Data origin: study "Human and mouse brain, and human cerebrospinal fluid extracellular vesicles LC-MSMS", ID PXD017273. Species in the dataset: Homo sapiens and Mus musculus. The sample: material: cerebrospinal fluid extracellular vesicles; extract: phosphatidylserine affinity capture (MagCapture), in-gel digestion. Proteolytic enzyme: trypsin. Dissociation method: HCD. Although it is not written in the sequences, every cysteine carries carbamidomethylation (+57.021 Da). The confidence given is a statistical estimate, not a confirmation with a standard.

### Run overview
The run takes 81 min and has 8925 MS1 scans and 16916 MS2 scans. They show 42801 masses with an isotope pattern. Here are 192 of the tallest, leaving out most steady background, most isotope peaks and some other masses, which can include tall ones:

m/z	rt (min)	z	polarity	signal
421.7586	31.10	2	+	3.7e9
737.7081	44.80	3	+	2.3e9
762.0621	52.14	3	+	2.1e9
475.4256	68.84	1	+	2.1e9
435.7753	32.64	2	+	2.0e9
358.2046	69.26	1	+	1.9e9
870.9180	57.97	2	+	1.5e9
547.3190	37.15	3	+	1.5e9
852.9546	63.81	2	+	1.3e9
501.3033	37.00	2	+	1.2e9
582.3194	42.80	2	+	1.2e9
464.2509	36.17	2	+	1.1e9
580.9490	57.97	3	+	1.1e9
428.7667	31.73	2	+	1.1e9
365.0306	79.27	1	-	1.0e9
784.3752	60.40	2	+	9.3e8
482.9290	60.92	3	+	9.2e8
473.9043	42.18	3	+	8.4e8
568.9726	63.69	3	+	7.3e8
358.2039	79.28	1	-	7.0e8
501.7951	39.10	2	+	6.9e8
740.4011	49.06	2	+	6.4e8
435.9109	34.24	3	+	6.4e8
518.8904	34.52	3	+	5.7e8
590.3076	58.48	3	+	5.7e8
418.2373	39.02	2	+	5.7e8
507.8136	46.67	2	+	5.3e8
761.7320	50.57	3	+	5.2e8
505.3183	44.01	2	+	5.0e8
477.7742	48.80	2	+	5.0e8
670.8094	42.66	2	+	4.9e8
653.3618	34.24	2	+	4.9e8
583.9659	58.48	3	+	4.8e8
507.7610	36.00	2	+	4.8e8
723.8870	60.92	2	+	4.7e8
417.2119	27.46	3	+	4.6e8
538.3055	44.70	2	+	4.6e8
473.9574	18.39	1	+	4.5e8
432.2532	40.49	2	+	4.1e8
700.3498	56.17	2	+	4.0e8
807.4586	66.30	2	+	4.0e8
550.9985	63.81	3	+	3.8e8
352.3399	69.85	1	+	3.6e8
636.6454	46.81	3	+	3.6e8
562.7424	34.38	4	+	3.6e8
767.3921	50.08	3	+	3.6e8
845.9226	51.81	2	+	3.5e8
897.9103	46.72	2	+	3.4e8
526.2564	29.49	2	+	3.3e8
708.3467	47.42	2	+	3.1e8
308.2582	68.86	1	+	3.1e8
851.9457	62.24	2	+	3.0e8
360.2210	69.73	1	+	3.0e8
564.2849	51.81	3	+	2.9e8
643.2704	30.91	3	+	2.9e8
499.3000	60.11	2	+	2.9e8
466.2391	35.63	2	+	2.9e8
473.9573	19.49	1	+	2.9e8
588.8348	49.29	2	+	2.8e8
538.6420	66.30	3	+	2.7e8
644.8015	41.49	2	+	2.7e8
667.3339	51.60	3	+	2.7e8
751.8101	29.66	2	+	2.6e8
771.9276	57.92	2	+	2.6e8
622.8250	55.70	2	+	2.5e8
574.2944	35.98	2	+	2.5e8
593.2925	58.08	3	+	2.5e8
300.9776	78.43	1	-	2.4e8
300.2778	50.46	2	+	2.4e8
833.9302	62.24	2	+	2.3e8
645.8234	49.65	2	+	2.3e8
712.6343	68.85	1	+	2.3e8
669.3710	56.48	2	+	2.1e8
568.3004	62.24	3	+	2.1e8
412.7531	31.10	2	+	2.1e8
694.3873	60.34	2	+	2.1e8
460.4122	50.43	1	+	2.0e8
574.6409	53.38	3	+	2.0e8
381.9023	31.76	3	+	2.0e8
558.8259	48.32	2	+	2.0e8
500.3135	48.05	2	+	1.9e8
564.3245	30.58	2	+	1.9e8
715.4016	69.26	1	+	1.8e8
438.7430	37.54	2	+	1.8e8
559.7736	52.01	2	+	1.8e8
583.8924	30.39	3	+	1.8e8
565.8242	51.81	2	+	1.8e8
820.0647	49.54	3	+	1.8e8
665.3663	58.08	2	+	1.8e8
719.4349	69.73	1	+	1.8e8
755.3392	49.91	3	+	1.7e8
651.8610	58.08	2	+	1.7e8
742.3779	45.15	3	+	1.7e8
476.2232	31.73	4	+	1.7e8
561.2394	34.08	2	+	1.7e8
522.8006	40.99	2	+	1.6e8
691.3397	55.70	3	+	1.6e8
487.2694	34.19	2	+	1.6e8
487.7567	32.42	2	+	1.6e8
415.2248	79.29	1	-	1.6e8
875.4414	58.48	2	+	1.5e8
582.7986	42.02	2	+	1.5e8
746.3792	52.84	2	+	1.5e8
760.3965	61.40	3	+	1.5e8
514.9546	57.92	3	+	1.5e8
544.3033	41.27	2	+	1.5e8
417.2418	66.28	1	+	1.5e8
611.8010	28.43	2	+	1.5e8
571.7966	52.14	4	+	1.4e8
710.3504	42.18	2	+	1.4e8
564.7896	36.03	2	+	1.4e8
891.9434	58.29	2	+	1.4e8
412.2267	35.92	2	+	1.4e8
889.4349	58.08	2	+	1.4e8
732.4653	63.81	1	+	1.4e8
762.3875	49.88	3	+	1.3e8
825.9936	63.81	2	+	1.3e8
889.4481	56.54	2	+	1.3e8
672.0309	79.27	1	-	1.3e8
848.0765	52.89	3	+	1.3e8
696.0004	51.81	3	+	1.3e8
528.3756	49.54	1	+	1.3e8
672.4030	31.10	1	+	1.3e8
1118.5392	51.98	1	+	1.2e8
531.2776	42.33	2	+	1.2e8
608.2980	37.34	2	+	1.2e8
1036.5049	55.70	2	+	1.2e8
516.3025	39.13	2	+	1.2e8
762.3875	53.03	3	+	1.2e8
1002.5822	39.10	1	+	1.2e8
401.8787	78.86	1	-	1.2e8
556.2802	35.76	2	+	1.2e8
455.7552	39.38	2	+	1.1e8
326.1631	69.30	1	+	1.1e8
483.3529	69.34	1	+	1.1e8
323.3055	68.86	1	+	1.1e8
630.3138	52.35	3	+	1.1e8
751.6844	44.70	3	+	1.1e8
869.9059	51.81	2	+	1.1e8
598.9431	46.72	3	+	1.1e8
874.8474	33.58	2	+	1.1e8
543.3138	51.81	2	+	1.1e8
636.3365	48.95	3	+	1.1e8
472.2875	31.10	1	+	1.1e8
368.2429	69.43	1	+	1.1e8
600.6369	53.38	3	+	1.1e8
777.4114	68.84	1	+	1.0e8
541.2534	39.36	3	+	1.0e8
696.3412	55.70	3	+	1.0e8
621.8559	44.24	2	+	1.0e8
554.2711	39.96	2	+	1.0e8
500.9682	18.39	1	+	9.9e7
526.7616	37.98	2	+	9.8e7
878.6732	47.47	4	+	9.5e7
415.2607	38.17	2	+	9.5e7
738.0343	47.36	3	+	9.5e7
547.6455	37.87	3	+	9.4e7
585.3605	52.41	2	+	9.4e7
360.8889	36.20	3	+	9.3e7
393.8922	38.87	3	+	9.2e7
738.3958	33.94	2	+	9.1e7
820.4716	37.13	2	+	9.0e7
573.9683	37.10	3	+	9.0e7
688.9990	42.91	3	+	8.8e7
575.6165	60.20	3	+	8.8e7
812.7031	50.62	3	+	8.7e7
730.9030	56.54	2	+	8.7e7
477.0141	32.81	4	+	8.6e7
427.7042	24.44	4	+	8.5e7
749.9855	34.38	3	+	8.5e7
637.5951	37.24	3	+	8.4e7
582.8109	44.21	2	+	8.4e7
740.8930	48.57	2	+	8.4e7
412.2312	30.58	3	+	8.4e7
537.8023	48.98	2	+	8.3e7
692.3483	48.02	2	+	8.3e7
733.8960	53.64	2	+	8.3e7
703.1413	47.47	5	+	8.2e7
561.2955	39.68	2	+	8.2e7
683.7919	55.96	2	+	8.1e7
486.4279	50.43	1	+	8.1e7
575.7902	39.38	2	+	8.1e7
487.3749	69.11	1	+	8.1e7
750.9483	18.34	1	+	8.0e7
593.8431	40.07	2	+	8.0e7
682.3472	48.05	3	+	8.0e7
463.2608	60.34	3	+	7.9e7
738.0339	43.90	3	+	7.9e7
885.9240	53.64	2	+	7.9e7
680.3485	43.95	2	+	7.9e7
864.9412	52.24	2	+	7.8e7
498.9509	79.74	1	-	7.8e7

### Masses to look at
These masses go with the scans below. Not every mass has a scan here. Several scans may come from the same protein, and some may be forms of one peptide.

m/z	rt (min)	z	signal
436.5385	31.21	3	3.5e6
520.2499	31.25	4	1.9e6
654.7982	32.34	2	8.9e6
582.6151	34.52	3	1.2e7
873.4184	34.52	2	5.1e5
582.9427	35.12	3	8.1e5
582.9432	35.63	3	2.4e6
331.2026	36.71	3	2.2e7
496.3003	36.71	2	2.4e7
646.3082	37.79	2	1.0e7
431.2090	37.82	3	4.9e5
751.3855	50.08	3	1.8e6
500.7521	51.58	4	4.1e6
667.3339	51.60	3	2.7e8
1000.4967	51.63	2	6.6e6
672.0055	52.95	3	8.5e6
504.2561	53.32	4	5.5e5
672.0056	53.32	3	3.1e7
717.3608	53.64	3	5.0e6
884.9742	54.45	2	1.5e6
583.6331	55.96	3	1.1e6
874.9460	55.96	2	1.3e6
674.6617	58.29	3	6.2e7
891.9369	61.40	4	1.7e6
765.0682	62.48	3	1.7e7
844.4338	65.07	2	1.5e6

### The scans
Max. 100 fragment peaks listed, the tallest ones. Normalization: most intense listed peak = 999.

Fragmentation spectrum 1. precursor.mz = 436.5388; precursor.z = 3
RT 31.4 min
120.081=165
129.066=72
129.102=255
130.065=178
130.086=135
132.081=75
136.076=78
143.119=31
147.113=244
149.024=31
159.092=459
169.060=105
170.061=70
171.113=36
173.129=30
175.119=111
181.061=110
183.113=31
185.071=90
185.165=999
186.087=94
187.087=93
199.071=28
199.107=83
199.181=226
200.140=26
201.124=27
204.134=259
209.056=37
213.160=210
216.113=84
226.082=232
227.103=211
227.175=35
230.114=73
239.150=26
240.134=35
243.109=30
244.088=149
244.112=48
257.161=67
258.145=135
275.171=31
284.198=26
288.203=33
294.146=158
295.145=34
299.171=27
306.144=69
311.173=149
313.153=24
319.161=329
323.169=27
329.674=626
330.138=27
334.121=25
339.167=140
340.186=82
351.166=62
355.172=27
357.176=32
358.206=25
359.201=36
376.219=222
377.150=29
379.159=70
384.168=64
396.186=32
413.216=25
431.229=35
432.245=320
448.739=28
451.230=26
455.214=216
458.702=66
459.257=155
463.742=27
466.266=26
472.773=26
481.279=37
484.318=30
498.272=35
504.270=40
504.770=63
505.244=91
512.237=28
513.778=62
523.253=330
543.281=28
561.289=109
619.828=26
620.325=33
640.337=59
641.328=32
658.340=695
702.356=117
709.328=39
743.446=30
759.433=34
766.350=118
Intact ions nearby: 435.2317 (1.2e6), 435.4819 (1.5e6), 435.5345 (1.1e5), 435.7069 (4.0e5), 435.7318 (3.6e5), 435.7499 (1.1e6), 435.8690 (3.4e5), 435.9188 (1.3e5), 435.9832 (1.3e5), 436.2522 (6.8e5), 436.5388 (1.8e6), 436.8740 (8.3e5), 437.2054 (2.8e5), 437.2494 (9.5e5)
Sequence: ENLGQGWM[Oxidation]TQK (0.99)
Protein: Epoxide hydrolase 1 (EPHX1, P07099)
Fragment annotation: 147.113 = y1, 275.171 = y2, 376.219 = y3, 523.253 = y4, 709.328 = y5, 355.172 = y5 2+, 766.350 = y6, 244.088 = b2, 357.176 = b3, 129.102 = y1-H2O, 130.086 = y1-NH3, 257.161 = y2-H2O, 258.145 = y2-NH3, 358.206 = y3-H2O, 459.257 = y4-CH4SO, 505.244 = y4-H2O, 323.169 = y5-CH4SO 2+, 702.356 = y6-CH4SO, 226.082 = b2-H2O, 339.167 = b3-H2O, 396.186 = b4-H2O, 243.109 = GQG internal, 299.171 = LGQ internal, 377.150 = M[Oxidation]TQ internal, 413.216 = NLGQ internal, 159.092 = immonium W

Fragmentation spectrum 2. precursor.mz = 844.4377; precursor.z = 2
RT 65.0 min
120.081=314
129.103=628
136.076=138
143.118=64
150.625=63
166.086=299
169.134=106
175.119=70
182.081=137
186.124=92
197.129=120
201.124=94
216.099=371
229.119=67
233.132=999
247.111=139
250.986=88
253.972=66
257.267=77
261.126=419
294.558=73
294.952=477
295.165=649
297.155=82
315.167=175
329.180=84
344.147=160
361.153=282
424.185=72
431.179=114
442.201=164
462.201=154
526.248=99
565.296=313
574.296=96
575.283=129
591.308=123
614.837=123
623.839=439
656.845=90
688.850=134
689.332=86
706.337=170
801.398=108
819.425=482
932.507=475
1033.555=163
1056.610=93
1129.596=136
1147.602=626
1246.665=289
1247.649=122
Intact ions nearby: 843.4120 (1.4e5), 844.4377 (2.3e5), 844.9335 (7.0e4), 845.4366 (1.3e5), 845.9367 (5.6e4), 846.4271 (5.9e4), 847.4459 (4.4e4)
Sequence: KFSLDDLLTNVM[Oxidation]LY (0.99)
Protein: Epoxide hydrolase 1 (EPHX1, P07099)
Fragment annotation: 182.081 = y1, 295.165 = y2, 442.201 = y3, 591.308 = b5, 706.337 = b6, 819.425 = b7, 932.507 = b8, 1033.555 = b9, 1147.602 = b10, 574.296 = b10 2+, 1246.665 = b11, 623.839 = b11 2+, 1129.596 = b10-H2O, 565.296 = b10-H2O 2+, 614.837 = b11-H2O 2+, 688.850 = b12-NH3 2+, 201.124 = SL internal, 216.099 = TN internal, 229.119 = LD internal, 233.132 = M[Oxidation]L-CO internal, 247.111 = VM[Oxidation] internal, 261.126 = M[Oxidation]L internal, 297.155 = TNV-H2O internal, 315.167 = TNV internal, 329.180 = LTN internal, 344.147 = LDD internal, 361.153 = NVM[Oxidation] internal, 431.179 = SLDD internal, 462.201 = TNVM[Oxidation] internal, 120.081 = immonium F, 136.076 = immonium Y

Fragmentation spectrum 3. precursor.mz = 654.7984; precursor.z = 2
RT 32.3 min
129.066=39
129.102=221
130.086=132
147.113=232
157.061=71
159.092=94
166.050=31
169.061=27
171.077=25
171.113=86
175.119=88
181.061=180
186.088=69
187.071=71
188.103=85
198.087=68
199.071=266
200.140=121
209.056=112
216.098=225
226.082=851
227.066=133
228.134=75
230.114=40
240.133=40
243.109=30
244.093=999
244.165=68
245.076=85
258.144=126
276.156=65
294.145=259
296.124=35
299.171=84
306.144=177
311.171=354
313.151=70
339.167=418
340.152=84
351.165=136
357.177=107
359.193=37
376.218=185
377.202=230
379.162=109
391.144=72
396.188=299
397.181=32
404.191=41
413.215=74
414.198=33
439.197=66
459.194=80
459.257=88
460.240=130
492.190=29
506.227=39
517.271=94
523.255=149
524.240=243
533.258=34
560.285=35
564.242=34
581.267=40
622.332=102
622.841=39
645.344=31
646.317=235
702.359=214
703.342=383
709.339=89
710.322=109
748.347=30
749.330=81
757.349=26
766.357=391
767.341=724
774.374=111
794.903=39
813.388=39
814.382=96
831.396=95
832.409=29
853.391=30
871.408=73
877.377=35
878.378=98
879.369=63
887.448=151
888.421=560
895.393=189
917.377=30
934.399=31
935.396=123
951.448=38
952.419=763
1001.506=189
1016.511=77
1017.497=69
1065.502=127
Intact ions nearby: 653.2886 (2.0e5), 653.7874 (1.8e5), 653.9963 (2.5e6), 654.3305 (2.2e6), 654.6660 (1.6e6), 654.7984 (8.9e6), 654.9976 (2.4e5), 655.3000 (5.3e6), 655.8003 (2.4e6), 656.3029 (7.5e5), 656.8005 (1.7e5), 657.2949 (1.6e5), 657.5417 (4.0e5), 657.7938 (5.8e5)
Against scan 1, the neutral mass is about 0.99 Da heavier. Shared peaks include scan 1's b2, b3 and y1. Moved by the same mass: scan 1's y2 to 276.156, y3 to 377.202, y4 to 524.240, y5 to 710.322, y6 to 767.341.
Sequence: ENLGQGWM[Oxidation]TQ[Deamidated]K (0.99)
Protein: Epoxide hydrolase 1 (EPHX1, P07099)
Fragment annotation: 147.113 = y1, 276.156 = y2, 377.202 = y3, 524.240 = y4, 710.322 = y5, 767.341 = y6, 895.393 = y7, 952.419 = y8, 1065.502 = y9, 533.258 = y9 2+, 244.093 = b2, 357.177 = b3, 414.198 = b4, 129.102 = y1-H2O, 130.086 = y1-NH3, 258.144 = y2-H2O, 359.193 = y3-H2O, 460.240 = y4-CH4SO, 506.227 = y4-H2O, 646.317 = y5-CH4SO, 703.342 = y6-CH4SO, 749.330 = y6-H2O, 831.396 = y7-CH4SO, 878.378 = y7-NH3, 439.197 = y7-H2O 2+, 888.421 = y8-CH4SO, 935.396 = y8-NH3, 1001.506 = y9-CH4SO, 226.082 = b2-H2O, 227.066 = b2-NH3, 339.167 = b3-H2O, 340.152 = b3-NH3, 396.188 = b4-H2O, 581.267 = b6-H2O, 216.098 = a2, 171.113 = LG internal, 186.088 = GQ internal, 200.140 = NL-CO internal, 228.134 = NL internal, 243.109 = GQG internal, 299.171 = LGQ internal, 391.144 = GWM[Oxidation] internal, 413.215 = NLGQ internal, 492.190 = GWM[Oxidation]T internal, 159.092 = immonium W

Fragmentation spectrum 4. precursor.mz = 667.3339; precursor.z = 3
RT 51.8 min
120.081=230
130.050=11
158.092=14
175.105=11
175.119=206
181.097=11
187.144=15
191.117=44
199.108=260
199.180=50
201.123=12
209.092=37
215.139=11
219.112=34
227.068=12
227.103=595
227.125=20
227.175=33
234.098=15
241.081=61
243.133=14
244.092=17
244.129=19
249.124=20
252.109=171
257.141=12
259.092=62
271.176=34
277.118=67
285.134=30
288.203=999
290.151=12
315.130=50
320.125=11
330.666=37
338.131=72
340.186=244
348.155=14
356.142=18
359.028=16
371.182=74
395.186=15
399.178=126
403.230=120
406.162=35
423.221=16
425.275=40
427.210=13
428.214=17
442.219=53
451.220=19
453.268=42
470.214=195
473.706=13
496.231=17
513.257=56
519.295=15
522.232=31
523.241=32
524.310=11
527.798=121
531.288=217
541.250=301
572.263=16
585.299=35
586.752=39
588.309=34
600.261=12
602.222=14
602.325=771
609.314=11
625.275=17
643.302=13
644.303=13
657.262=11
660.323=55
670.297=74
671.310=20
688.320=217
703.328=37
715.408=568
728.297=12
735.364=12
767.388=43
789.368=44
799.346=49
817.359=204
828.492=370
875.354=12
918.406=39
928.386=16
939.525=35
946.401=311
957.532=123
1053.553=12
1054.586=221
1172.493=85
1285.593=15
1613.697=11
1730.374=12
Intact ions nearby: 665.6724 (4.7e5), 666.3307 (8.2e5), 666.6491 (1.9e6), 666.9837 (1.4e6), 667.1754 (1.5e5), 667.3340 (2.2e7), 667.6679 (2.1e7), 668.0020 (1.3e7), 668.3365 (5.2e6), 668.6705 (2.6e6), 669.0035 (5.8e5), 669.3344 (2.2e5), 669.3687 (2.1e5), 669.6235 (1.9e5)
Sequence: GGHFAAFEEPELLAQDIR (0.99)
Protein: Epoxide hydrolase 1 (EPHX1, P07099)
Fragment annotation: 175.119 = y1, 288.203 = y2, 403.230 = y3, 531.288 = y4, 602.325 = y5, 715.408 = y6, 828.492 = y7, 957.532 = y8, 1054.586 = y9, 527.798 = y9 2+, 252.109 = b3, 399.178 = b4, 470.214 = b5, 541.250 = b6, 688.320 = b7, 817.359 = b8, 946.401 = b9, 473.706 = b9 2+, 522.232 = b10 2+, 1172.493 = b11, 586.752 = b11 2+, 1285.593 = b12, 643.302 = b12 2+, 158.092 = y1-NH3, 271.176 = y2-NH3, 257.141 = y4-H2O 2+, 585.299 = y5-NH3, 939.525 = y8-H2O, 234.098 = b3-H2O, 523.241 = b6-H2O, 799.346 = b8-H2O, 928.386 = b9-H2O, 371.182 = a4, 442.219 = a5, 513.257 = a6, 660.323 = a7, 789.368 = a8, 918.406 = a9, 191.117 = FA-CO internal, 199.108 = EP-CO internal, 199.180 = LL-CO internal, 209.092 = EP-H2O internal, 215.139 = EL-CO internal, 219.112 = FA internal, 227.103 = EP internal, 227.175 = LL internal, 241.081 = EE-H2O internal, 243.133 = EL internal, 244.092 = QD internal, 249.124 = FE-CO internal, 259.092 = EE internal, 277.118 = FE internal, 285.134 = HF internal, 290.151 = FAA internal, 315.130 = AQD internal, 340.186 = PEL internal, 348.155 = AFE internal, 356.142 = EEP internal, 406.162 = FEE internal, 427.210 = HFAA internal, 428.214 = LAQD internal, 453.268 = PELL internal, 524.310 = PELLA internal, 120.081 = immonium F

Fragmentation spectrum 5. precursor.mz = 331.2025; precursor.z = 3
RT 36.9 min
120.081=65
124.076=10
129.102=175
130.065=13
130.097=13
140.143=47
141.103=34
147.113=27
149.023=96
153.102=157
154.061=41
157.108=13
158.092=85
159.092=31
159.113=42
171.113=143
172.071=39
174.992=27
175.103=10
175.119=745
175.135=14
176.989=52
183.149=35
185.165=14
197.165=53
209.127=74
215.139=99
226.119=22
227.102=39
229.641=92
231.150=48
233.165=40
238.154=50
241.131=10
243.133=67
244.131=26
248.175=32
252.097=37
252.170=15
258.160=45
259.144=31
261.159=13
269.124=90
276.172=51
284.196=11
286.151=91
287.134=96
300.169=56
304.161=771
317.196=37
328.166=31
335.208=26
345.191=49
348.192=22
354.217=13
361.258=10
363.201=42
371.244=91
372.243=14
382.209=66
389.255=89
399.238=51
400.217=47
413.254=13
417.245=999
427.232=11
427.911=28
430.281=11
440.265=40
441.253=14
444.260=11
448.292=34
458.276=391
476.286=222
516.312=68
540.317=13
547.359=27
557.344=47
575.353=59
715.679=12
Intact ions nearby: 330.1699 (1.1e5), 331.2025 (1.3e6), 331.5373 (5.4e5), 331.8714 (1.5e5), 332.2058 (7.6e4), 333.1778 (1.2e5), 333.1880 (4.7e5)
Sequence: KFLSVLER (0.99)
Protein: Epoxide hydrolase 1 (EPHX1, P07099)
Fragment annotation: 175.119 = y1, 304.161 = y2, 417.245 = y3, 209.127 = y3 2+, 516.312 = y4, 276.172 = b2, 389.255 = b3, 476.286 = b4, 575.353 = b5, 157.108 = y1-H2O, 158.092 = y1-NH3, 286.151 = y2-H2O, 287.134 = y2-NH3, 399.238 = y3-H2O, 400.217 = y3-NH3, 258.160 = b2-H2O, 259.144 = b2-NH3, 371.244 = b3-H2O, 458.276 = b4-H2O, 229.641 = b4-H2O 2+, 557.344 = b5-H2O, 248.175 = a2, 361.258 = a3, 448.292 = a4, 547.359 = a5, 215.139 = LE-CO internal, 233.165 = FL-CO internal, 243.133 = LE internal, 261.159 = FL internal, 348.192 = FLS internal, 120.081 = immonium F

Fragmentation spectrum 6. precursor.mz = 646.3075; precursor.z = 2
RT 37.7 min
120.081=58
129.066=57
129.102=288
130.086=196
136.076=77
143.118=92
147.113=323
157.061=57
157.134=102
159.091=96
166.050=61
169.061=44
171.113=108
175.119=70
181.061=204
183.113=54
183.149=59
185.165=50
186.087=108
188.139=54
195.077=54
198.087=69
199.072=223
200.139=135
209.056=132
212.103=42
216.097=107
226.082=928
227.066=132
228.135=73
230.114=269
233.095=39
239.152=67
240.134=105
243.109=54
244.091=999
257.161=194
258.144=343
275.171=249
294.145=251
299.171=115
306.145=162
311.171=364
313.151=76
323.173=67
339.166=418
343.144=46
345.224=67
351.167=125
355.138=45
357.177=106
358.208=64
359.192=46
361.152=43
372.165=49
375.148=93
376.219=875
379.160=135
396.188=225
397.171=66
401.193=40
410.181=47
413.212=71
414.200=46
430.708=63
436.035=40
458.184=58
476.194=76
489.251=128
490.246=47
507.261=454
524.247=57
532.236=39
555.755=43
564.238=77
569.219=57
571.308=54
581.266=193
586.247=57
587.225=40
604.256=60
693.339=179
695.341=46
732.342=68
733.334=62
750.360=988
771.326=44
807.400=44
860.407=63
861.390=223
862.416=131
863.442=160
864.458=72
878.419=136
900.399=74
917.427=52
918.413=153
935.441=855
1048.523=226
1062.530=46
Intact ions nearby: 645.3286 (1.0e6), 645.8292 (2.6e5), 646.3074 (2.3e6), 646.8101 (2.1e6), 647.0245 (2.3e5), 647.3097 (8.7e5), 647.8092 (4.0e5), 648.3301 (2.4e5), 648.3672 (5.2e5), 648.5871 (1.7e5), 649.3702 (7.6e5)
Against scan 1, this peptide measures about 15.99 Da lighter. Shared peaks include that scan's b2, b3, y1, y2 and y3. Moved by the same mass: that scan's y4 to 507.261, y5 to 693.339, y6 to 750.360.
Sequence: ENLGQGWMTQK (0.99)
Protein: Epoxide hydrolase 1 (EPHX1, P07099)
Fragment annotation: 147.113 = y1, 275.171 = y2, 376.219 = y3, 507.261 = y4, 693.339 = y5, 750.360 = y6, 878.419 = y7, 935.441 = y8, 1048.523 = y9, 244.091 = b2, 357.177 = b3, 414.200 = b4, 129.102 = y1-H2O, 130.086 = y1-NH3, 257.161 = y2-H2O, 258.144 = y2-NH3, 358.208 = y3-H2O, 359.192 = y3-NH3, 489.251 = y4-H2O, 733.334 = y6-NH3, 860.407 = y7-H2O, 861.390 = y7-NH3, 430.708 = y7-H2O 2+, 917.427 = y8-H2O, 918.413 = y8-NH3, 226.082 = b2-H2O, 227.066 = b2-NH3, 339.166 = b3-H2O, 396.188 = b4-H2O, 397.171 = b4-NH3, 524.247 = b5-H2O, 581.266 = b6-H2O, 216.097 = a2, 143.118 = LG-CO internal, 171.113 = LG internal, 186.087 = GQ internal, 200.139 = NL-CO internal, 212.103 = TQ-H2O internal, 228.135 = NL internal, 230.114 = TQ internal, 233.095 = MT internal, 243.109 = GQG internal, 299.171 = LGQ internal, 343.144 = MTQ-H2O internal, 361.152 = MTQ internal, 372.165 = QGW internal, 375.148 = GWM internal, 413.212 = NLGQ internal, 476.194 = GWMT internal, 159.091 = immonium W

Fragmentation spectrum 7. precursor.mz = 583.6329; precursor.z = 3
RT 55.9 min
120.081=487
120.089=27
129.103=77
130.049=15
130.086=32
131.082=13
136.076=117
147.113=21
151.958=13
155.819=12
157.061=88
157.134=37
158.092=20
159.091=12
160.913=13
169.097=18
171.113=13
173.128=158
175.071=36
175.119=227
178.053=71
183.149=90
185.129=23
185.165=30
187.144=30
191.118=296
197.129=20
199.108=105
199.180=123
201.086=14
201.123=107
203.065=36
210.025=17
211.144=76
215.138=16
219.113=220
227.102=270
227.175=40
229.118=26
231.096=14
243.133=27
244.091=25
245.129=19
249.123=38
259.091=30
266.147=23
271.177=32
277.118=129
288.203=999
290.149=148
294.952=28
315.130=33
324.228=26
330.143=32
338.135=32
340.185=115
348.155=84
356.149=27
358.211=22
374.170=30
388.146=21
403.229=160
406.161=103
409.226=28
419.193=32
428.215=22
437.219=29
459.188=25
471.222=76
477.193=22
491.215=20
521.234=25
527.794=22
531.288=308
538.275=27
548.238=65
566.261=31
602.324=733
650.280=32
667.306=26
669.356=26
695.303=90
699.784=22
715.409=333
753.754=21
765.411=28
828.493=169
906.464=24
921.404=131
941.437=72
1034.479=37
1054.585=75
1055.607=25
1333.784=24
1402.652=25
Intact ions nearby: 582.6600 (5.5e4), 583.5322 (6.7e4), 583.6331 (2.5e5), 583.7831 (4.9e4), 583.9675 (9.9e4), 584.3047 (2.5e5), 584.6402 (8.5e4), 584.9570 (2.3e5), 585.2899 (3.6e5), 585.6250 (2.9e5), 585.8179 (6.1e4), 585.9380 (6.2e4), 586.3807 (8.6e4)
Relative to scan 4, the neutral mass is about 251.10 Da lighter. Shared peaks include that scan's y2, y3, y4, y5, y6, y7, y9 and y9 2+. Moved by the same mass: scan 4's b5 to 219.113 (b2 here), b6 to 290.149 (b3 here), b7 to 437.219 (b4 here), b8 to 566.261 (b5 here), b9 to 695.303 (b6 here).
Sequence: FAAFEEPELLAQDIR (0.99)
Protein: Epoxide hydrolase 1 (EPHX1, P07099)
Fragment annotation: 175.119 = y1, 288.203 = y2, 403.229 = y3, 531.288 = y4, 266.147 = y4 2+, 602.324 = y5, 715.409 = y6, 358.211 = y6 2+, 828.493 = y7, 1054.585 = y9, 527.794 = y9 2+, 219.113 = b2, 290.149 = b3, 437.219 = b4, 566.261 = b5, 695.303 = b6, 921.404 = b8, 1034.479 = b9, 158.092 = y1-NH3, 271.177 = y2-NH3, 191.118 = a2, 409.226 = a4, 667.306 = a6, 157.134 = LA-CO internal, 185.129 = LA internal, 199.108 = EP-CO internal, 199.180 = LL-CO internal, 201.123 = DI-CO internal, 215.138 = EL-CO internal, 227.102 = EP internal, 227.175 = LL internal, 229.118 = DI internal, 231.096 = EE-CO internal, 243.133 = EL internal, 244.091 = QD internal, 249.123 = FE-CO internal, 259.091 = EE internal, 277.118 = FE internal, 315.130 = AQD internal, 330.143 = AFE-H2O internal, 340.185 = PEL internal, 348.155 = AFE internal, 406.161 = FEE internal, 419.193 = AAFE internal, 428.215 = LAQD internal, 120.081 = immonium F

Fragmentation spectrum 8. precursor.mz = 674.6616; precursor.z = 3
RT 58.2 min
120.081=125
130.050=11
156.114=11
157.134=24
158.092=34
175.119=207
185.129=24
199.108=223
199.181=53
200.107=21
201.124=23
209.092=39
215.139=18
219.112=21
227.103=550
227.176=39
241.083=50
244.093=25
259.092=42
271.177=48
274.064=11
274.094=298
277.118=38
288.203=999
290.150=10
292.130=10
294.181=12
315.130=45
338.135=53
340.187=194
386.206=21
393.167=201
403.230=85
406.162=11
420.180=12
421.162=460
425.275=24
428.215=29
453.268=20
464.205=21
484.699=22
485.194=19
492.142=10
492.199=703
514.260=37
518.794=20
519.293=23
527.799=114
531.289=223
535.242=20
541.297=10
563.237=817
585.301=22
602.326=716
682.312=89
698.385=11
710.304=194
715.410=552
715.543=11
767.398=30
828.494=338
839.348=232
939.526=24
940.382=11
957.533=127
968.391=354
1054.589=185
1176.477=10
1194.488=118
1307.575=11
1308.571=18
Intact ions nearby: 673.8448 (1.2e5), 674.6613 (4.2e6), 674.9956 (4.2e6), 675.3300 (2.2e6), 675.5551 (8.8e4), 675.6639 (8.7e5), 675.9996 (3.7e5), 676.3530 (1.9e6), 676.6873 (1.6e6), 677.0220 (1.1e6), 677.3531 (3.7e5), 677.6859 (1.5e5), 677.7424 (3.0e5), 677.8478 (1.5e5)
Sequence: unassigned

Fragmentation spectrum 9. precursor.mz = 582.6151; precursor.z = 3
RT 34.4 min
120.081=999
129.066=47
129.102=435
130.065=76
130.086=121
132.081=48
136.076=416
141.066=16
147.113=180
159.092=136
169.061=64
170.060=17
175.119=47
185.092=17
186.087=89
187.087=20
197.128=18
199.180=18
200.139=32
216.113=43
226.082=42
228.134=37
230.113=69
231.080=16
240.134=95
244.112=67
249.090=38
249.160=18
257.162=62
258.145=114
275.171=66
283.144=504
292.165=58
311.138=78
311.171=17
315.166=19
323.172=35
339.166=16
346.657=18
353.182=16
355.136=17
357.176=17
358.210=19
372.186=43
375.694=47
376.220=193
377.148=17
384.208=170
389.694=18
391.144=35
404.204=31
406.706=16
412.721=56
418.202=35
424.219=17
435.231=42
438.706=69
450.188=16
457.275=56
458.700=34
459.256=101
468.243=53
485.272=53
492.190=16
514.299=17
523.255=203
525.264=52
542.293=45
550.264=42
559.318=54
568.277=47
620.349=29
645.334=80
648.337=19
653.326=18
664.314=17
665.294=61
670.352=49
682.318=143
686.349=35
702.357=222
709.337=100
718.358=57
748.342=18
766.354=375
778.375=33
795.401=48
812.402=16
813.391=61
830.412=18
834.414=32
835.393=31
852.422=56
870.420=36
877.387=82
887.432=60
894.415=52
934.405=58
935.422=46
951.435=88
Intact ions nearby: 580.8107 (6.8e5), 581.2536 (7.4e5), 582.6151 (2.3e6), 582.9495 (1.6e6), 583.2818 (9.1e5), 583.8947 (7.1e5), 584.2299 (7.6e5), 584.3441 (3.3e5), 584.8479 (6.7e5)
Against scan 1, this peptide measures about 438.23 Da heavier. Shared peaks include that scan's y1, y2, y3, y4, y5 and y6. Moved by the same mass: that scan's b2 to 682.318 (b5 here), b3 to 795.401 (b6 here).
Sequence: FYKENLGQGWM[Oxidation]TQK (0.99)
Protein: Epoxide hydrolase 1 (EPHX1, P07099)
Fragment annotation: 147.113 = y1, 275.171 = y2, 376.220 = y3, 523.255 = y4, 709.337 = y5, 766.354 = y6, 894.415 = y7, 951.435 = y8, 718.358 = y12 2+, 311.138 = b2, 568.277 = b4, 682.318 = b5, 795.401 = b6, 852.422 = b7, 129.102 = y1-H2O, 130.086 = y1-NH3, 257.162 = y2-H2O, 258.145 = y2-NH3, 358.210 = y3-H2O, 459.256 = y4-CH4SO, 645.334 = y5-CH4SO, 346.657 = y5-NH3 2+, 702.357 = y6-CH4SO, 748.342 = y6-H2O, 830.412 = y7-CH4SO, 877.387 = y7-NH3, 438.706 = y7-H2O 2+, 887.432 = y8-CH4SO, 934.405 = y8-NH3, 686.349 = y12-CH4SO 2+, 550.264 = b4-H2O, 664.314 = b5-H2O, 665.294 = b5-NH3, 778.375 = b6-NH3, 389.694 = b6-NH3 2+, 834.414 = b7-H2O, 835.393 = b7-NH3, 418.202 = b7-NH3 2+, 283.144 = a2, 186.087 = GQ internal, 200.139 = NL-CO internal, 228.134 = NL internal, 230.113 = TQ internal, 231.080 = M[Oxidation]T-H2O internal, 249.090 = M[Oxidation]T internal, 292.165 = YK internal, 339.166 = ENL-H2O internal, 357.176 = ENL internal, 372.186 = KEN internal, 377.148 = M[Oxidation]TQ internal, 391.144 = GWM[Oxidation] internal, 485.272 = KENL internal, 492.190 = GWM[Oxidation]T internal, 120.081 = immonium F, 136.076 = immonium Y, 159.092 = immonium W

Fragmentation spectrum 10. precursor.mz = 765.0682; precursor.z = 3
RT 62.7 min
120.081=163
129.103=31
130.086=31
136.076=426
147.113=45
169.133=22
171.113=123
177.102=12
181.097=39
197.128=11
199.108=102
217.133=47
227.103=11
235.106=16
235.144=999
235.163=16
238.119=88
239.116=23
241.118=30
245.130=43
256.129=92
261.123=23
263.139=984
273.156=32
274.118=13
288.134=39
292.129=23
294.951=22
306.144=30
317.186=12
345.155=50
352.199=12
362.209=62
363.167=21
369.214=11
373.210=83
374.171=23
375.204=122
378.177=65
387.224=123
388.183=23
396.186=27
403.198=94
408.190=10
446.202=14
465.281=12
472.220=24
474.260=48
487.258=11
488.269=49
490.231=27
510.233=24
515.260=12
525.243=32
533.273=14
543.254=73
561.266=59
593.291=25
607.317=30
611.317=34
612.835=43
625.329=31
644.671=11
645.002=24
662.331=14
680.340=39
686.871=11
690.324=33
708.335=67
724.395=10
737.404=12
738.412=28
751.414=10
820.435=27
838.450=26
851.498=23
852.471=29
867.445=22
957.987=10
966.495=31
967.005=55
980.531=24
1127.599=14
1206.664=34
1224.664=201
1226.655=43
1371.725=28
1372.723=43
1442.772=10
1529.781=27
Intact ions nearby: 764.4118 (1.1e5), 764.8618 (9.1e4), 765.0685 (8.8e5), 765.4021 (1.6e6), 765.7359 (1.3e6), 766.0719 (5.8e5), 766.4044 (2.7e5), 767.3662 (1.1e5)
Sequence: VYVPTGFSAFPFELLHTPE[Methyl]K (0.85)
Protein: Epoxide hydrolase 1 (EPHX1, P07099)
Fragment annotation: 147.113 = y1, 387.224 = y3, 488.269 = y4, 625.329 = y5, 738.412 = y6, 851.498 = y7, 980.531 = y8, 1127.599 = y9, 1224.664 = y10, 612.835 = y10 2+, 1371.725 = y11, 1442.772 = y12, 1529.781 = y13, 867.445 = y15 2+, 966.495 = y17 2+, 644.671 = y17 3+, 263.139 = b2, 362.209 = b3, 129.103 = y1-H2O, 130.086 = y1-NH3, 369.214 = y3-H2O, 607.317 = y5-H2O, 1206.664 = y10-H2O, 957.987 = y17-NH3 2+, 245.130 = b2-H2O, 235.144 = a2, 169.133 = VP-CO internal, 171.113 = PT-CO internal, 181.097 = PT-H2O internal, 197.128 = VP internal, 199.108 = PT internal, 235.106 = FS internal, 238.119 = PTG-H2O internal, 239.116 = HT internal, 241.118 = PE[Methyl] internal, 256.129 = PTG internal, 274.118 = GFS-H2O internal, 288.134 = TGF-H2O internal, 292.129 = GFS internal, 306.144 = TGF internal, 352.199 = LHT internal, 363.167 = GFSA internal, 374.171 = PFE internal, 403.198 = PTGF internal, 465.281 = LLHT internal, 490.231 = PTGFS internal, 561.266 = PTGFSA internal, 120.081 = immonium F, 136.076 = immonium Y, 645.002 = y17 3+ isotope, 967.005 = y17 2+ isotope, 1372.723 = y11 isotope

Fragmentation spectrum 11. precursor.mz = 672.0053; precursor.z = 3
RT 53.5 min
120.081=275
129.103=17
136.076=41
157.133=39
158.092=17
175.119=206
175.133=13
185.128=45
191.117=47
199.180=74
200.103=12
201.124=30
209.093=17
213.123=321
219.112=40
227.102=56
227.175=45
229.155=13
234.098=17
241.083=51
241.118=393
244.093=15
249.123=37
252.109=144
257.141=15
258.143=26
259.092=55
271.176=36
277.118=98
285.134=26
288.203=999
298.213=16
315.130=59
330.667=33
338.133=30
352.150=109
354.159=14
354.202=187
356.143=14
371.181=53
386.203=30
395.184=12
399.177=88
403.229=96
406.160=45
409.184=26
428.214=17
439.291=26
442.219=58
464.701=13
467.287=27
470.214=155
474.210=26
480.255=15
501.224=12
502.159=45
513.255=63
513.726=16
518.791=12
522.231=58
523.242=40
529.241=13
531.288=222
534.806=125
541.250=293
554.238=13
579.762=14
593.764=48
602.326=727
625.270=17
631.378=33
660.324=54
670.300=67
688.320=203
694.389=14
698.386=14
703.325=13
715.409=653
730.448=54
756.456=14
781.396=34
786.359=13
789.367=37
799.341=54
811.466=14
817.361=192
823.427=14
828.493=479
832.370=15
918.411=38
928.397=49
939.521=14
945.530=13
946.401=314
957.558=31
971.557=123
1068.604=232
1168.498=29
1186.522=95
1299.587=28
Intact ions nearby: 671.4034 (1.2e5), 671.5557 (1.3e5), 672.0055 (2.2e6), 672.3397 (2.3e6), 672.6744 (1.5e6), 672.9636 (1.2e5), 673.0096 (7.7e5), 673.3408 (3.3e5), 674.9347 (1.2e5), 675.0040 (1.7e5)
Compared with scan 4, this peptide measures about 14.01 Da heavier. Recurring here: scan 4's b10 2+, y1, y2, y3, y4, y5, y6 and y7. Shifted by that mass, divided by the ion's charge: that scan's b11 to 1186.522, b11 2+ to 593.764, y8 to 971.557, y9 to 1068.604, y9 2+ to 534.806.
Sequence: GGHFAAFEEPE[Methyl]LLAQDIR (0.90)
Protein: Epoxide hydrolase 1 (EPHX1, P07099)
Fragment annotation: 175.119 = y1, 288.203 = y2, 403.229 = y3, 531.288 = y4, 602.326 = y5, 715.409 = y6, 828.493 = y7, 971.557 = y8, 1068.604 = y9, 534.806 = y9 2+, 252.109 = b3, 399.177 = b4, 470.214 = b5, 541.250 = b6, 688.320 = b7, 817.361 = b8, 409.184 = b8 2+, 946.401 = b9, 522.231 = b10 2+, 1186.522 = b11, 593.764 = b11 2+, 158.092 = y1-NH3, 271.176 = y2-NH3, 386.203 = y3-NH3, 257.141 = y4-H2O 2+, 698.386 = y6-NH3, 811.466 = y7-NH3, 234.098 = b3-H2O, 523.242 = b6-H2O, 928.397 = b9-H2O, 464.701 = b9-H2O 2+, 1168.498 = b11-H2O, 371.181 = a4, 442.219 = a5, 513.255 = a6, 660.324 = a7, 789.367 = a8, 918.411 = a9, 157.133 = LA-CO internal, 185.128 = LA internal, 191.117 = FA-CO internal, 199.180 = LL-CO internal, 200.103 = AQ internal, 209.093 = EP-H2O internal, 213.123 = PE[Methyl]-CO internal, 219.112 = FA internal, 227.102 = EP internal, 227.175 = LL internal, 241.083 = EE-H2O internal, 241.118 = PE[Methyl] internal, 244.093 = QD internal, 249.123 = FE-CO internal, 259.092 = EE internal, 277.118 = FE internal, 285.134 = HF internal, 298.213 = LLA internal, 315.130 = AQD internal, 338.133 = EEP-H2O internal, 354.202 = PE[Methyl]L internal, 356.143 = EEP internal, 406.160 = FEE internal, 428.214 = LAQD internal, 467.287 = PE[Methyl]LL internal, 120.081 = immonium F

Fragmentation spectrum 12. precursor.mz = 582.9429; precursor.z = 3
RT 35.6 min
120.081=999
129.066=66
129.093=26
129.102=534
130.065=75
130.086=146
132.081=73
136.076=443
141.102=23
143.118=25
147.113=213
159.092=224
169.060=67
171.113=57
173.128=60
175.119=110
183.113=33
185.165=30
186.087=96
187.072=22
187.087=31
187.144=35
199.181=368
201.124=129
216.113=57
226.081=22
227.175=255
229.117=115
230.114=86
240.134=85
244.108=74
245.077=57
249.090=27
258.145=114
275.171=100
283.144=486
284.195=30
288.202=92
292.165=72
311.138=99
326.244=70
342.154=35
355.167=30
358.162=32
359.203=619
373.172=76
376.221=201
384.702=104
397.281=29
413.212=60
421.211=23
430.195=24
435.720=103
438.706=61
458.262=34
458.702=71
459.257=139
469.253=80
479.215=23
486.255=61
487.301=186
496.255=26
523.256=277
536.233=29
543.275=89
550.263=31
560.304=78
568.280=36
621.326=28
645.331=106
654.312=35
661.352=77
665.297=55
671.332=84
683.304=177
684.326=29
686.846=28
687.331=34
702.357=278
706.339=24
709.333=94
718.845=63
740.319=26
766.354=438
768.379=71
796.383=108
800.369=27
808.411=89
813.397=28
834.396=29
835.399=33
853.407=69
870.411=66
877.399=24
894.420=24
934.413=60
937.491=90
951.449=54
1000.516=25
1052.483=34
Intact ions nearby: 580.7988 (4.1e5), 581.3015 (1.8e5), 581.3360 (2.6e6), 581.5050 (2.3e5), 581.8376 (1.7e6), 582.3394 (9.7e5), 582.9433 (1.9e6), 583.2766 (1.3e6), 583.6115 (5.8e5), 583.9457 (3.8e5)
Against scan 9, this peptide measures about 0.98 Da heavier. The peaks in common include scan 9's b4, y1, y2, y3, y4, y5, y6 and y7. Shifted by that mass, divided by the ion's charge: that scan's b5 to 683.304, b6 to 796.383, b7 to 853.407, y12 2+ to 718.845.
Sequence: FYKEN[Deamidated]LGQGWM[Oxidation]TQK (0.99)
Protein: Epoxide hydrolase 1 (EPHX1, P07099)
Fragment annotation: 147.113 = y1, 275.171 = y2, 376.221 = y3, 523.256 = y4, 709.333 = y5, 355.167 = y5 2+, 766.354 = y6, 894.420 = y7, 718.845 = y12 2+, 800.369 = y13 2+, 311.138 = b2, 568.280 = b4, 683.304 = b5, 342.154 = b5 2+, 796.383 = b6, 853.407 = b7, 129.102 = y1-H2O, 130.086 = y1-NH3, 258.145 = y2-NH3, 459.257 = y4-CH4SO, 645.331 = y5-CH4SO, 702.357 = y6-CH4SO, 877.399 = y7-NH3, 438.706 = y7-H2O 2+, 934.413 = y8-NH3, 1000.516 = y9-CH4SO, 686.846 = y12-CH4SO 2+, 768.379 = y13-CH4SO 2+, 550.263 = b4-H2O, 665.297 = b5-H2O, 835.399 = b7-H2O, 283.144 = a2, 143.118 = LG-CO internal, 171.113 = LG internal, 186.087 = GQ internal, 201.124 = N[Deamidated]L-CO internal, 216.113 = GW-CO internal, 229.117 = N[Deamidated]L internal, 230.114 = TQ internal, 244.108 = GW internal, 245.077 = EN[Deamidated] internal, 249.090 = M[Oxidation]T internal, 292.165 = YK internal, 358.162 = EN[Deamidated]L internal, 373.172 = KEN[Deamidated] internal, 486.255 = KEN[Deamidated]L internal, 536.233 = YKEN[Deamidated] internal, 120.081 = immonium F, 136.076 = immonium Y, 159.092 = immonium W

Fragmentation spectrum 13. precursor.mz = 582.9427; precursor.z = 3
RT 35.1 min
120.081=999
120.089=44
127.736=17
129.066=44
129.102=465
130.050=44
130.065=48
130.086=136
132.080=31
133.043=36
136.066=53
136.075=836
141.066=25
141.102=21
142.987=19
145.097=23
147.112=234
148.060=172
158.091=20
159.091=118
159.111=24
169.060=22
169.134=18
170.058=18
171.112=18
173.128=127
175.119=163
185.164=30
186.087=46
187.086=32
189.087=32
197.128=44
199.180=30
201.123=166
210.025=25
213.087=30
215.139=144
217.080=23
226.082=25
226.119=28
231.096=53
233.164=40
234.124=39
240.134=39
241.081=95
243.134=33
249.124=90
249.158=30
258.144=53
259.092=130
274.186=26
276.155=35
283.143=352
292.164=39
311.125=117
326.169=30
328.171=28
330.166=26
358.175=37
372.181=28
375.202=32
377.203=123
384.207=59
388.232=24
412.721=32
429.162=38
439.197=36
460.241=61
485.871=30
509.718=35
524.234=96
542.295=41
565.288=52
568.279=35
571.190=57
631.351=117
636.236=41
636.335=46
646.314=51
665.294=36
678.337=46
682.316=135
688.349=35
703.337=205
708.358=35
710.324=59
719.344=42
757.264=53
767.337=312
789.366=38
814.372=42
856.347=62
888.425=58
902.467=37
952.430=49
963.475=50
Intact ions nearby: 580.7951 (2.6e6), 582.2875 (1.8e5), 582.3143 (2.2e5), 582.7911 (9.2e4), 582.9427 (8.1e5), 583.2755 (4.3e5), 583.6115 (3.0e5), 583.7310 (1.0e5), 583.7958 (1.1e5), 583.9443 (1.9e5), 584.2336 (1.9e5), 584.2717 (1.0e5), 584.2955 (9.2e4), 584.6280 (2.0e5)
Relative to scan 9, the neutral mass is about 0.98 Da heavier. Recurring here: that scan's b4, b5 and y1. Moved by the same mass: scan 9's y2 to 276.155, y3 to 377.203, y4 to 524.234, y5 to 710.324, y6 to 767.337.
Sequence: FYKENLGQGWM[Oxidation]TQ[Deamidated]K (0.99)
Protein: Epoxide hydrolase 1 (EPHX1, P07099)
Fragment annotation: 147.112 = y1, 276.155 = y2, 377.203 = y3, 524.234 = y4, 710.324 = y5, 767.337 = y6, 952.430 = y8, 568.279 = b4, 682.316 = b5, 129.102 = y1-H2O, 130.086 = y1-NH3, 258.144 = y2-H2O, 460.241 = y4-CH4SO, 703.337 = y6-CH4SO, 439.197 = y7-H2O 2+, 888.425 = y8-CH4SO, 665.294 = b5-NH3, 963.475 = b8-NH3, 283.143 = a2, 158.091 = GQ-CO internal, 171.112 = LG internal, 186.087 = GQ internal, 213.087 = TQ[Deamidated]-H2O internal, 231.096 = TQ[Deamidated] internal, 292.164 = YK internal, 120.081 = immonium F, 136.075 = immonium Y, 159.091 = immonium W

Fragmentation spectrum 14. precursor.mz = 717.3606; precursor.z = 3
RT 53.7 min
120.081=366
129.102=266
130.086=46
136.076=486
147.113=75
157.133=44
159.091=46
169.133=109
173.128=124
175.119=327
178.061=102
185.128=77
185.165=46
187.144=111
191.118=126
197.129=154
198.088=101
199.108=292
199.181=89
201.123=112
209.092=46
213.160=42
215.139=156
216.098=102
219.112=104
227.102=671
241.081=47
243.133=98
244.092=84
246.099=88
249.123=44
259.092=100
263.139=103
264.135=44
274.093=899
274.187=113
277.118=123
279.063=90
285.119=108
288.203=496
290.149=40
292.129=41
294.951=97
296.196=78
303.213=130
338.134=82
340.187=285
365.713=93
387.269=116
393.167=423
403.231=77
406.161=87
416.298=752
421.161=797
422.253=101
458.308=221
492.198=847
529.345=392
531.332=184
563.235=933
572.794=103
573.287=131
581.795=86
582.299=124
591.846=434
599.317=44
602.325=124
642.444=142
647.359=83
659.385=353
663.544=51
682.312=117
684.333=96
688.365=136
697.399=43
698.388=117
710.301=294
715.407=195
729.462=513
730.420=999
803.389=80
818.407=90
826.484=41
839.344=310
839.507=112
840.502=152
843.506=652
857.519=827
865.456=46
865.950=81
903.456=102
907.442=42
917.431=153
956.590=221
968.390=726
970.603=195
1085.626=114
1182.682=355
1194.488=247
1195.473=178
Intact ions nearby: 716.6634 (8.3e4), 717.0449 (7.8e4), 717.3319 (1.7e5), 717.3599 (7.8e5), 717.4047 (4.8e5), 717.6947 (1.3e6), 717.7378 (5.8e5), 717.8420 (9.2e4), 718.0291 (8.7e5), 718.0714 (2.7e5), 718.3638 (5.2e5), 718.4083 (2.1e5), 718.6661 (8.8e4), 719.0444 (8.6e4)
Sequence: no reliable match

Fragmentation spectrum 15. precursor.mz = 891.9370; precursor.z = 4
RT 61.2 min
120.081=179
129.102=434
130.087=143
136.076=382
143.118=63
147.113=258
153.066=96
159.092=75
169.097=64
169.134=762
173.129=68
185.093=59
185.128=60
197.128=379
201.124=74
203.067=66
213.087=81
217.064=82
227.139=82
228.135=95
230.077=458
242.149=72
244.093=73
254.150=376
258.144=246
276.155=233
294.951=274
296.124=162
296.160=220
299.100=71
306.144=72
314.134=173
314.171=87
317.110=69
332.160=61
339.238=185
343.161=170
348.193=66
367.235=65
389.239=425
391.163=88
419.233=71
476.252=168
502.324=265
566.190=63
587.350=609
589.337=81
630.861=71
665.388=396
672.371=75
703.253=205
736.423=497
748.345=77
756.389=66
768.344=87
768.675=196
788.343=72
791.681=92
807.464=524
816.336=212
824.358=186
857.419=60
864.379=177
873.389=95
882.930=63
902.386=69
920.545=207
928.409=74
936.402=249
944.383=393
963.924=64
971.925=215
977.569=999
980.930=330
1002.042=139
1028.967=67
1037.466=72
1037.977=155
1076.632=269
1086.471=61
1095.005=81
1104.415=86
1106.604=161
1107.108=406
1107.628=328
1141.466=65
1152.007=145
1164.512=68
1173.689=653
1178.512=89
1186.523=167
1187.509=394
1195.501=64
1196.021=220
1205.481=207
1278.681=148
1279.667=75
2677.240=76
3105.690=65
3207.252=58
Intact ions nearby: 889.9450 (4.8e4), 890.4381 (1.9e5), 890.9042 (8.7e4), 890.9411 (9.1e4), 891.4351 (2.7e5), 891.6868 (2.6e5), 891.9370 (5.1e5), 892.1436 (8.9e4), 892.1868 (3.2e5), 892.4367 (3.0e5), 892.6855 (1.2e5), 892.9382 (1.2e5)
Sequence: ESGYMHIQCTKPDTVGSALNDSPVGLAAYILEK (0.90)
Protein: Epoxide hydrolase 1 (EPHX1, P07099)
Fragment annotation: 147.113 = y1, 276.155 = y2, 389.239 = y3, 502.324 = y4, 665.388 = y5, 736.423 = y6, 807.464 = y7, 920.545 = y8, 977.569 = y9, 1076.632 = y10, 1173.689 = y11, 587.350 = y11 2+, 630.861 = y12 2+, 129.102 = y1-H2O, 130.087 = y1-NH3, 258.144 = y2-H2O, 928.409 = b8-H2O, 816.336 = b14-NH3 2+, 242.149 = GLA internal, 254.150 = PVG internal, 296.124 = PDT-H2O internal, 299.100 = NDS-H2O internal, 306.144 = AAY internal, 314.134 = PDT internal, 317.110 = NDS internal, 343.161 = LND internal, 348.193 = AYI internal, 367.235 = PVGL internal, 419.233 = LAAY internal, 136.076 = immonium Y

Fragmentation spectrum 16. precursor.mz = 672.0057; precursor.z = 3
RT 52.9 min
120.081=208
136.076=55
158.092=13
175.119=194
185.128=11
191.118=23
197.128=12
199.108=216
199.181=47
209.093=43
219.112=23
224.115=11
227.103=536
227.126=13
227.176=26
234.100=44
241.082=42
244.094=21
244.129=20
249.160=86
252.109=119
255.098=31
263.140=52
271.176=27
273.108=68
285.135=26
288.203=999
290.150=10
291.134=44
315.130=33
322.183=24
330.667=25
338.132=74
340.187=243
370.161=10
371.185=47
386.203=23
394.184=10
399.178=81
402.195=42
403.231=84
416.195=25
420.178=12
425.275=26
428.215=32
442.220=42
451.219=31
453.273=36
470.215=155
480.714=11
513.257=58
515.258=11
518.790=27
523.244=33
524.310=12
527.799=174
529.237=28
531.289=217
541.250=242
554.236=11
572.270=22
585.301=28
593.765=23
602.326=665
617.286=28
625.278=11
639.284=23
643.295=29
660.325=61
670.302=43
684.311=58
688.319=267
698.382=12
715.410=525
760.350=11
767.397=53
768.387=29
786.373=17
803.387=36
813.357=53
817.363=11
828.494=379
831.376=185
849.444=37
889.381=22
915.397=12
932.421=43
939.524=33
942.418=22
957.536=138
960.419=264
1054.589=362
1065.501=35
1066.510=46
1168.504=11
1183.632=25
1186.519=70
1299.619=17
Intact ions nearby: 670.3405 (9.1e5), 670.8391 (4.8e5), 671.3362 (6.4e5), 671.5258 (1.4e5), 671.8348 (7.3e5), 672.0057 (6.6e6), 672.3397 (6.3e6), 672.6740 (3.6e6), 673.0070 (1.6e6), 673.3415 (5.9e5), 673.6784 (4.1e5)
The same precursor as scan 11. A modification may sit on another residue here, which would move the fragments between the two sites. The peaks in common include that scan's b11 2+, y1, y2, y3, y4, y5, y6 and y7.
Sequence: GGHFAAFE[Methyl]EPELLAQDIR (0.90)
Protein: Epoxide hydrolase 1 (EPHX1, P07099)
Fragment annotation: 175.119 = y1, 288.203 = y2, 403.231 = y3, 531.289 = y4, 602.326 = y5, 715.410 = y6, 828.494 = y7, 957.536 = y8, 1054.589 = y9, 527.799 = y9 2+, 1183.632 = y10, 252.109 = b3, 399.178 = b4, 470.215 = b5, 541.250 = b6, 688.319 = b7, 831.376 = b8, 416.195 = b8 2+, 960.419 = b9, 480.714 = b9 2+, 529.237 = b10 2+, 1186.519 = b11, 593.765 = b11 2+, 158.092 = y1-NH3, 271.176 = y2-NH3, 386.203 = y3-NH3, 585.301 = y5-NH3, 698.382 = y6-NH3, 939.524 = y8-H2O, 518.790 = y9-H2O 2+, 234.100 = b3-H2O, 523.244 = b6-H2O, 942.418 = b9-H2O, 1168.504 = b11-H2O, 224.115 = a3, 371.185 = a4, 442.220 = a5, 513.257 = a6, 660.325 = a7, 803.387 = a8, 932.421 = a9, 185.128 = LA internal, 191.118 = FA-CO internal, 199.108 = EP-CO internal, 199.181 = LL-CO internal, 209.093 = EP-H2O internal, 219.112 = FA internal, 227.103 = EP internal, 227.176 = LL internal, 244.094 = QD internal, 255.098 = E[Methyl]E-H2O internal, 263.140 = FE[Methyl]-CO internal, 273.108 = E[Methyl]E internal, 285.135 = HF internal, 290.150 = FAA internal, 291.134 = FE[Methyl] internal, 315.130 = AQD internal, 340.187 = PEL internal, 370.161 = E[Methyl]EP internal, 420.178 = FE[Methyl]E internal, 428.215 = LAQD internal, 453.273 = PELL internal, 524.310 = PELLA internal, 120.081 = immonium F

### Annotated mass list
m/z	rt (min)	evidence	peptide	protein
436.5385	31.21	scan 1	ENLGQGWM[Oxidation]TQK	EPHX1
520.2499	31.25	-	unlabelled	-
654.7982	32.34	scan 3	ENLGQGWM[Oxidation]TQ[Deamidated]K	EPHX1
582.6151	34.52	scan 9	FYKENLGQGWM[Oxidation]TQK	EPHX1
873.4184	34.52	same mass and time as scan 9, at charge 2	FYKENLGQGWM[Oxidation]TQK	EPHX1
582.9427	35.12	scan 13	FYKENLGQGWM[Oxidation]TQ[Deamidated]K	EPHX1
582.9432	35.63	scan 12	FYKEN[Deamidated]LGQGWM[Oxidation]TQK	EPHX1
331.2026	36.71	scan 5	KFLSVLER	EPHX1
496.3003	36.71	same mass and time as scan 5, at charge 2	KFLSVLER	EPHX1
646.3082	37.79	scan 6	ENLGQGWMTQK	EPHX1
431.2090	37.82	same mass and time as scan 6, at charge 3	ENLGQGWMTQK	EPHX1
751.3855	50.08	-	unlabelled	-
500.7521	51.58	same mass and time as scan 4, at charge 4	GGHFAAFEEPELLAQDIR	EPHX1
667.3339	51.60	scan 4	GGHFAAFEEPELLAQDIR	EPHX1
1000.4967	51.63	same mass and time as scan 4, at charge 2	GGHFAAFEEPELLAQDIR	EPHX1
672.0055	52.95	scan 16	GGHFAAFE[Methyl]EPELLAQDIR	EPHX1
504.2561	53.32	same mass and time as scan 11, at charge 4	GGHFAAFEEPE[Methyl]LLAQDIR	EPHX1
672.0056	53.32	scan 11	GGHFAAFEEPE[Methyl]LLAQDIR	EPHX1
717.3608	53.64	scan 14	unlabelled	-
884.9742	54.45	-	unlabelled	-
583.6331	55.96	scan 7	FAAFEEPELLAQDIR	EPHX1
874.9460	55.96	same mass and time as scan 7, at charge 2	FAAFEEPELLAQDIR	EPHX1
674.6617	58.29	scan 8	unlabelled	-
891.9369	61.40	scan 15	ESGYMHIQCTKPDTVGSALNDSPVGLAAYILEK	EPHX1
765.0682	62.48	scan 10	VYVPTGFSAFPFELLHTPE[Methyl]K	EPHX1
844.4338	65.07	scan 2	KFSLDDLLTNVM[Oxidation]LY	EPHX1

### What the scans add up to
- Scans 1, 2, 3, 4, 5, 6, 7, 9, 10, 11, 12, 13, 15 and 16: 8 peptides of Epoxide hydrolase 1 (EPHX1, P07099). These scans cover residues 296-328, 348-361, 373-386, 392-411 and 429-454 of its 455 residues.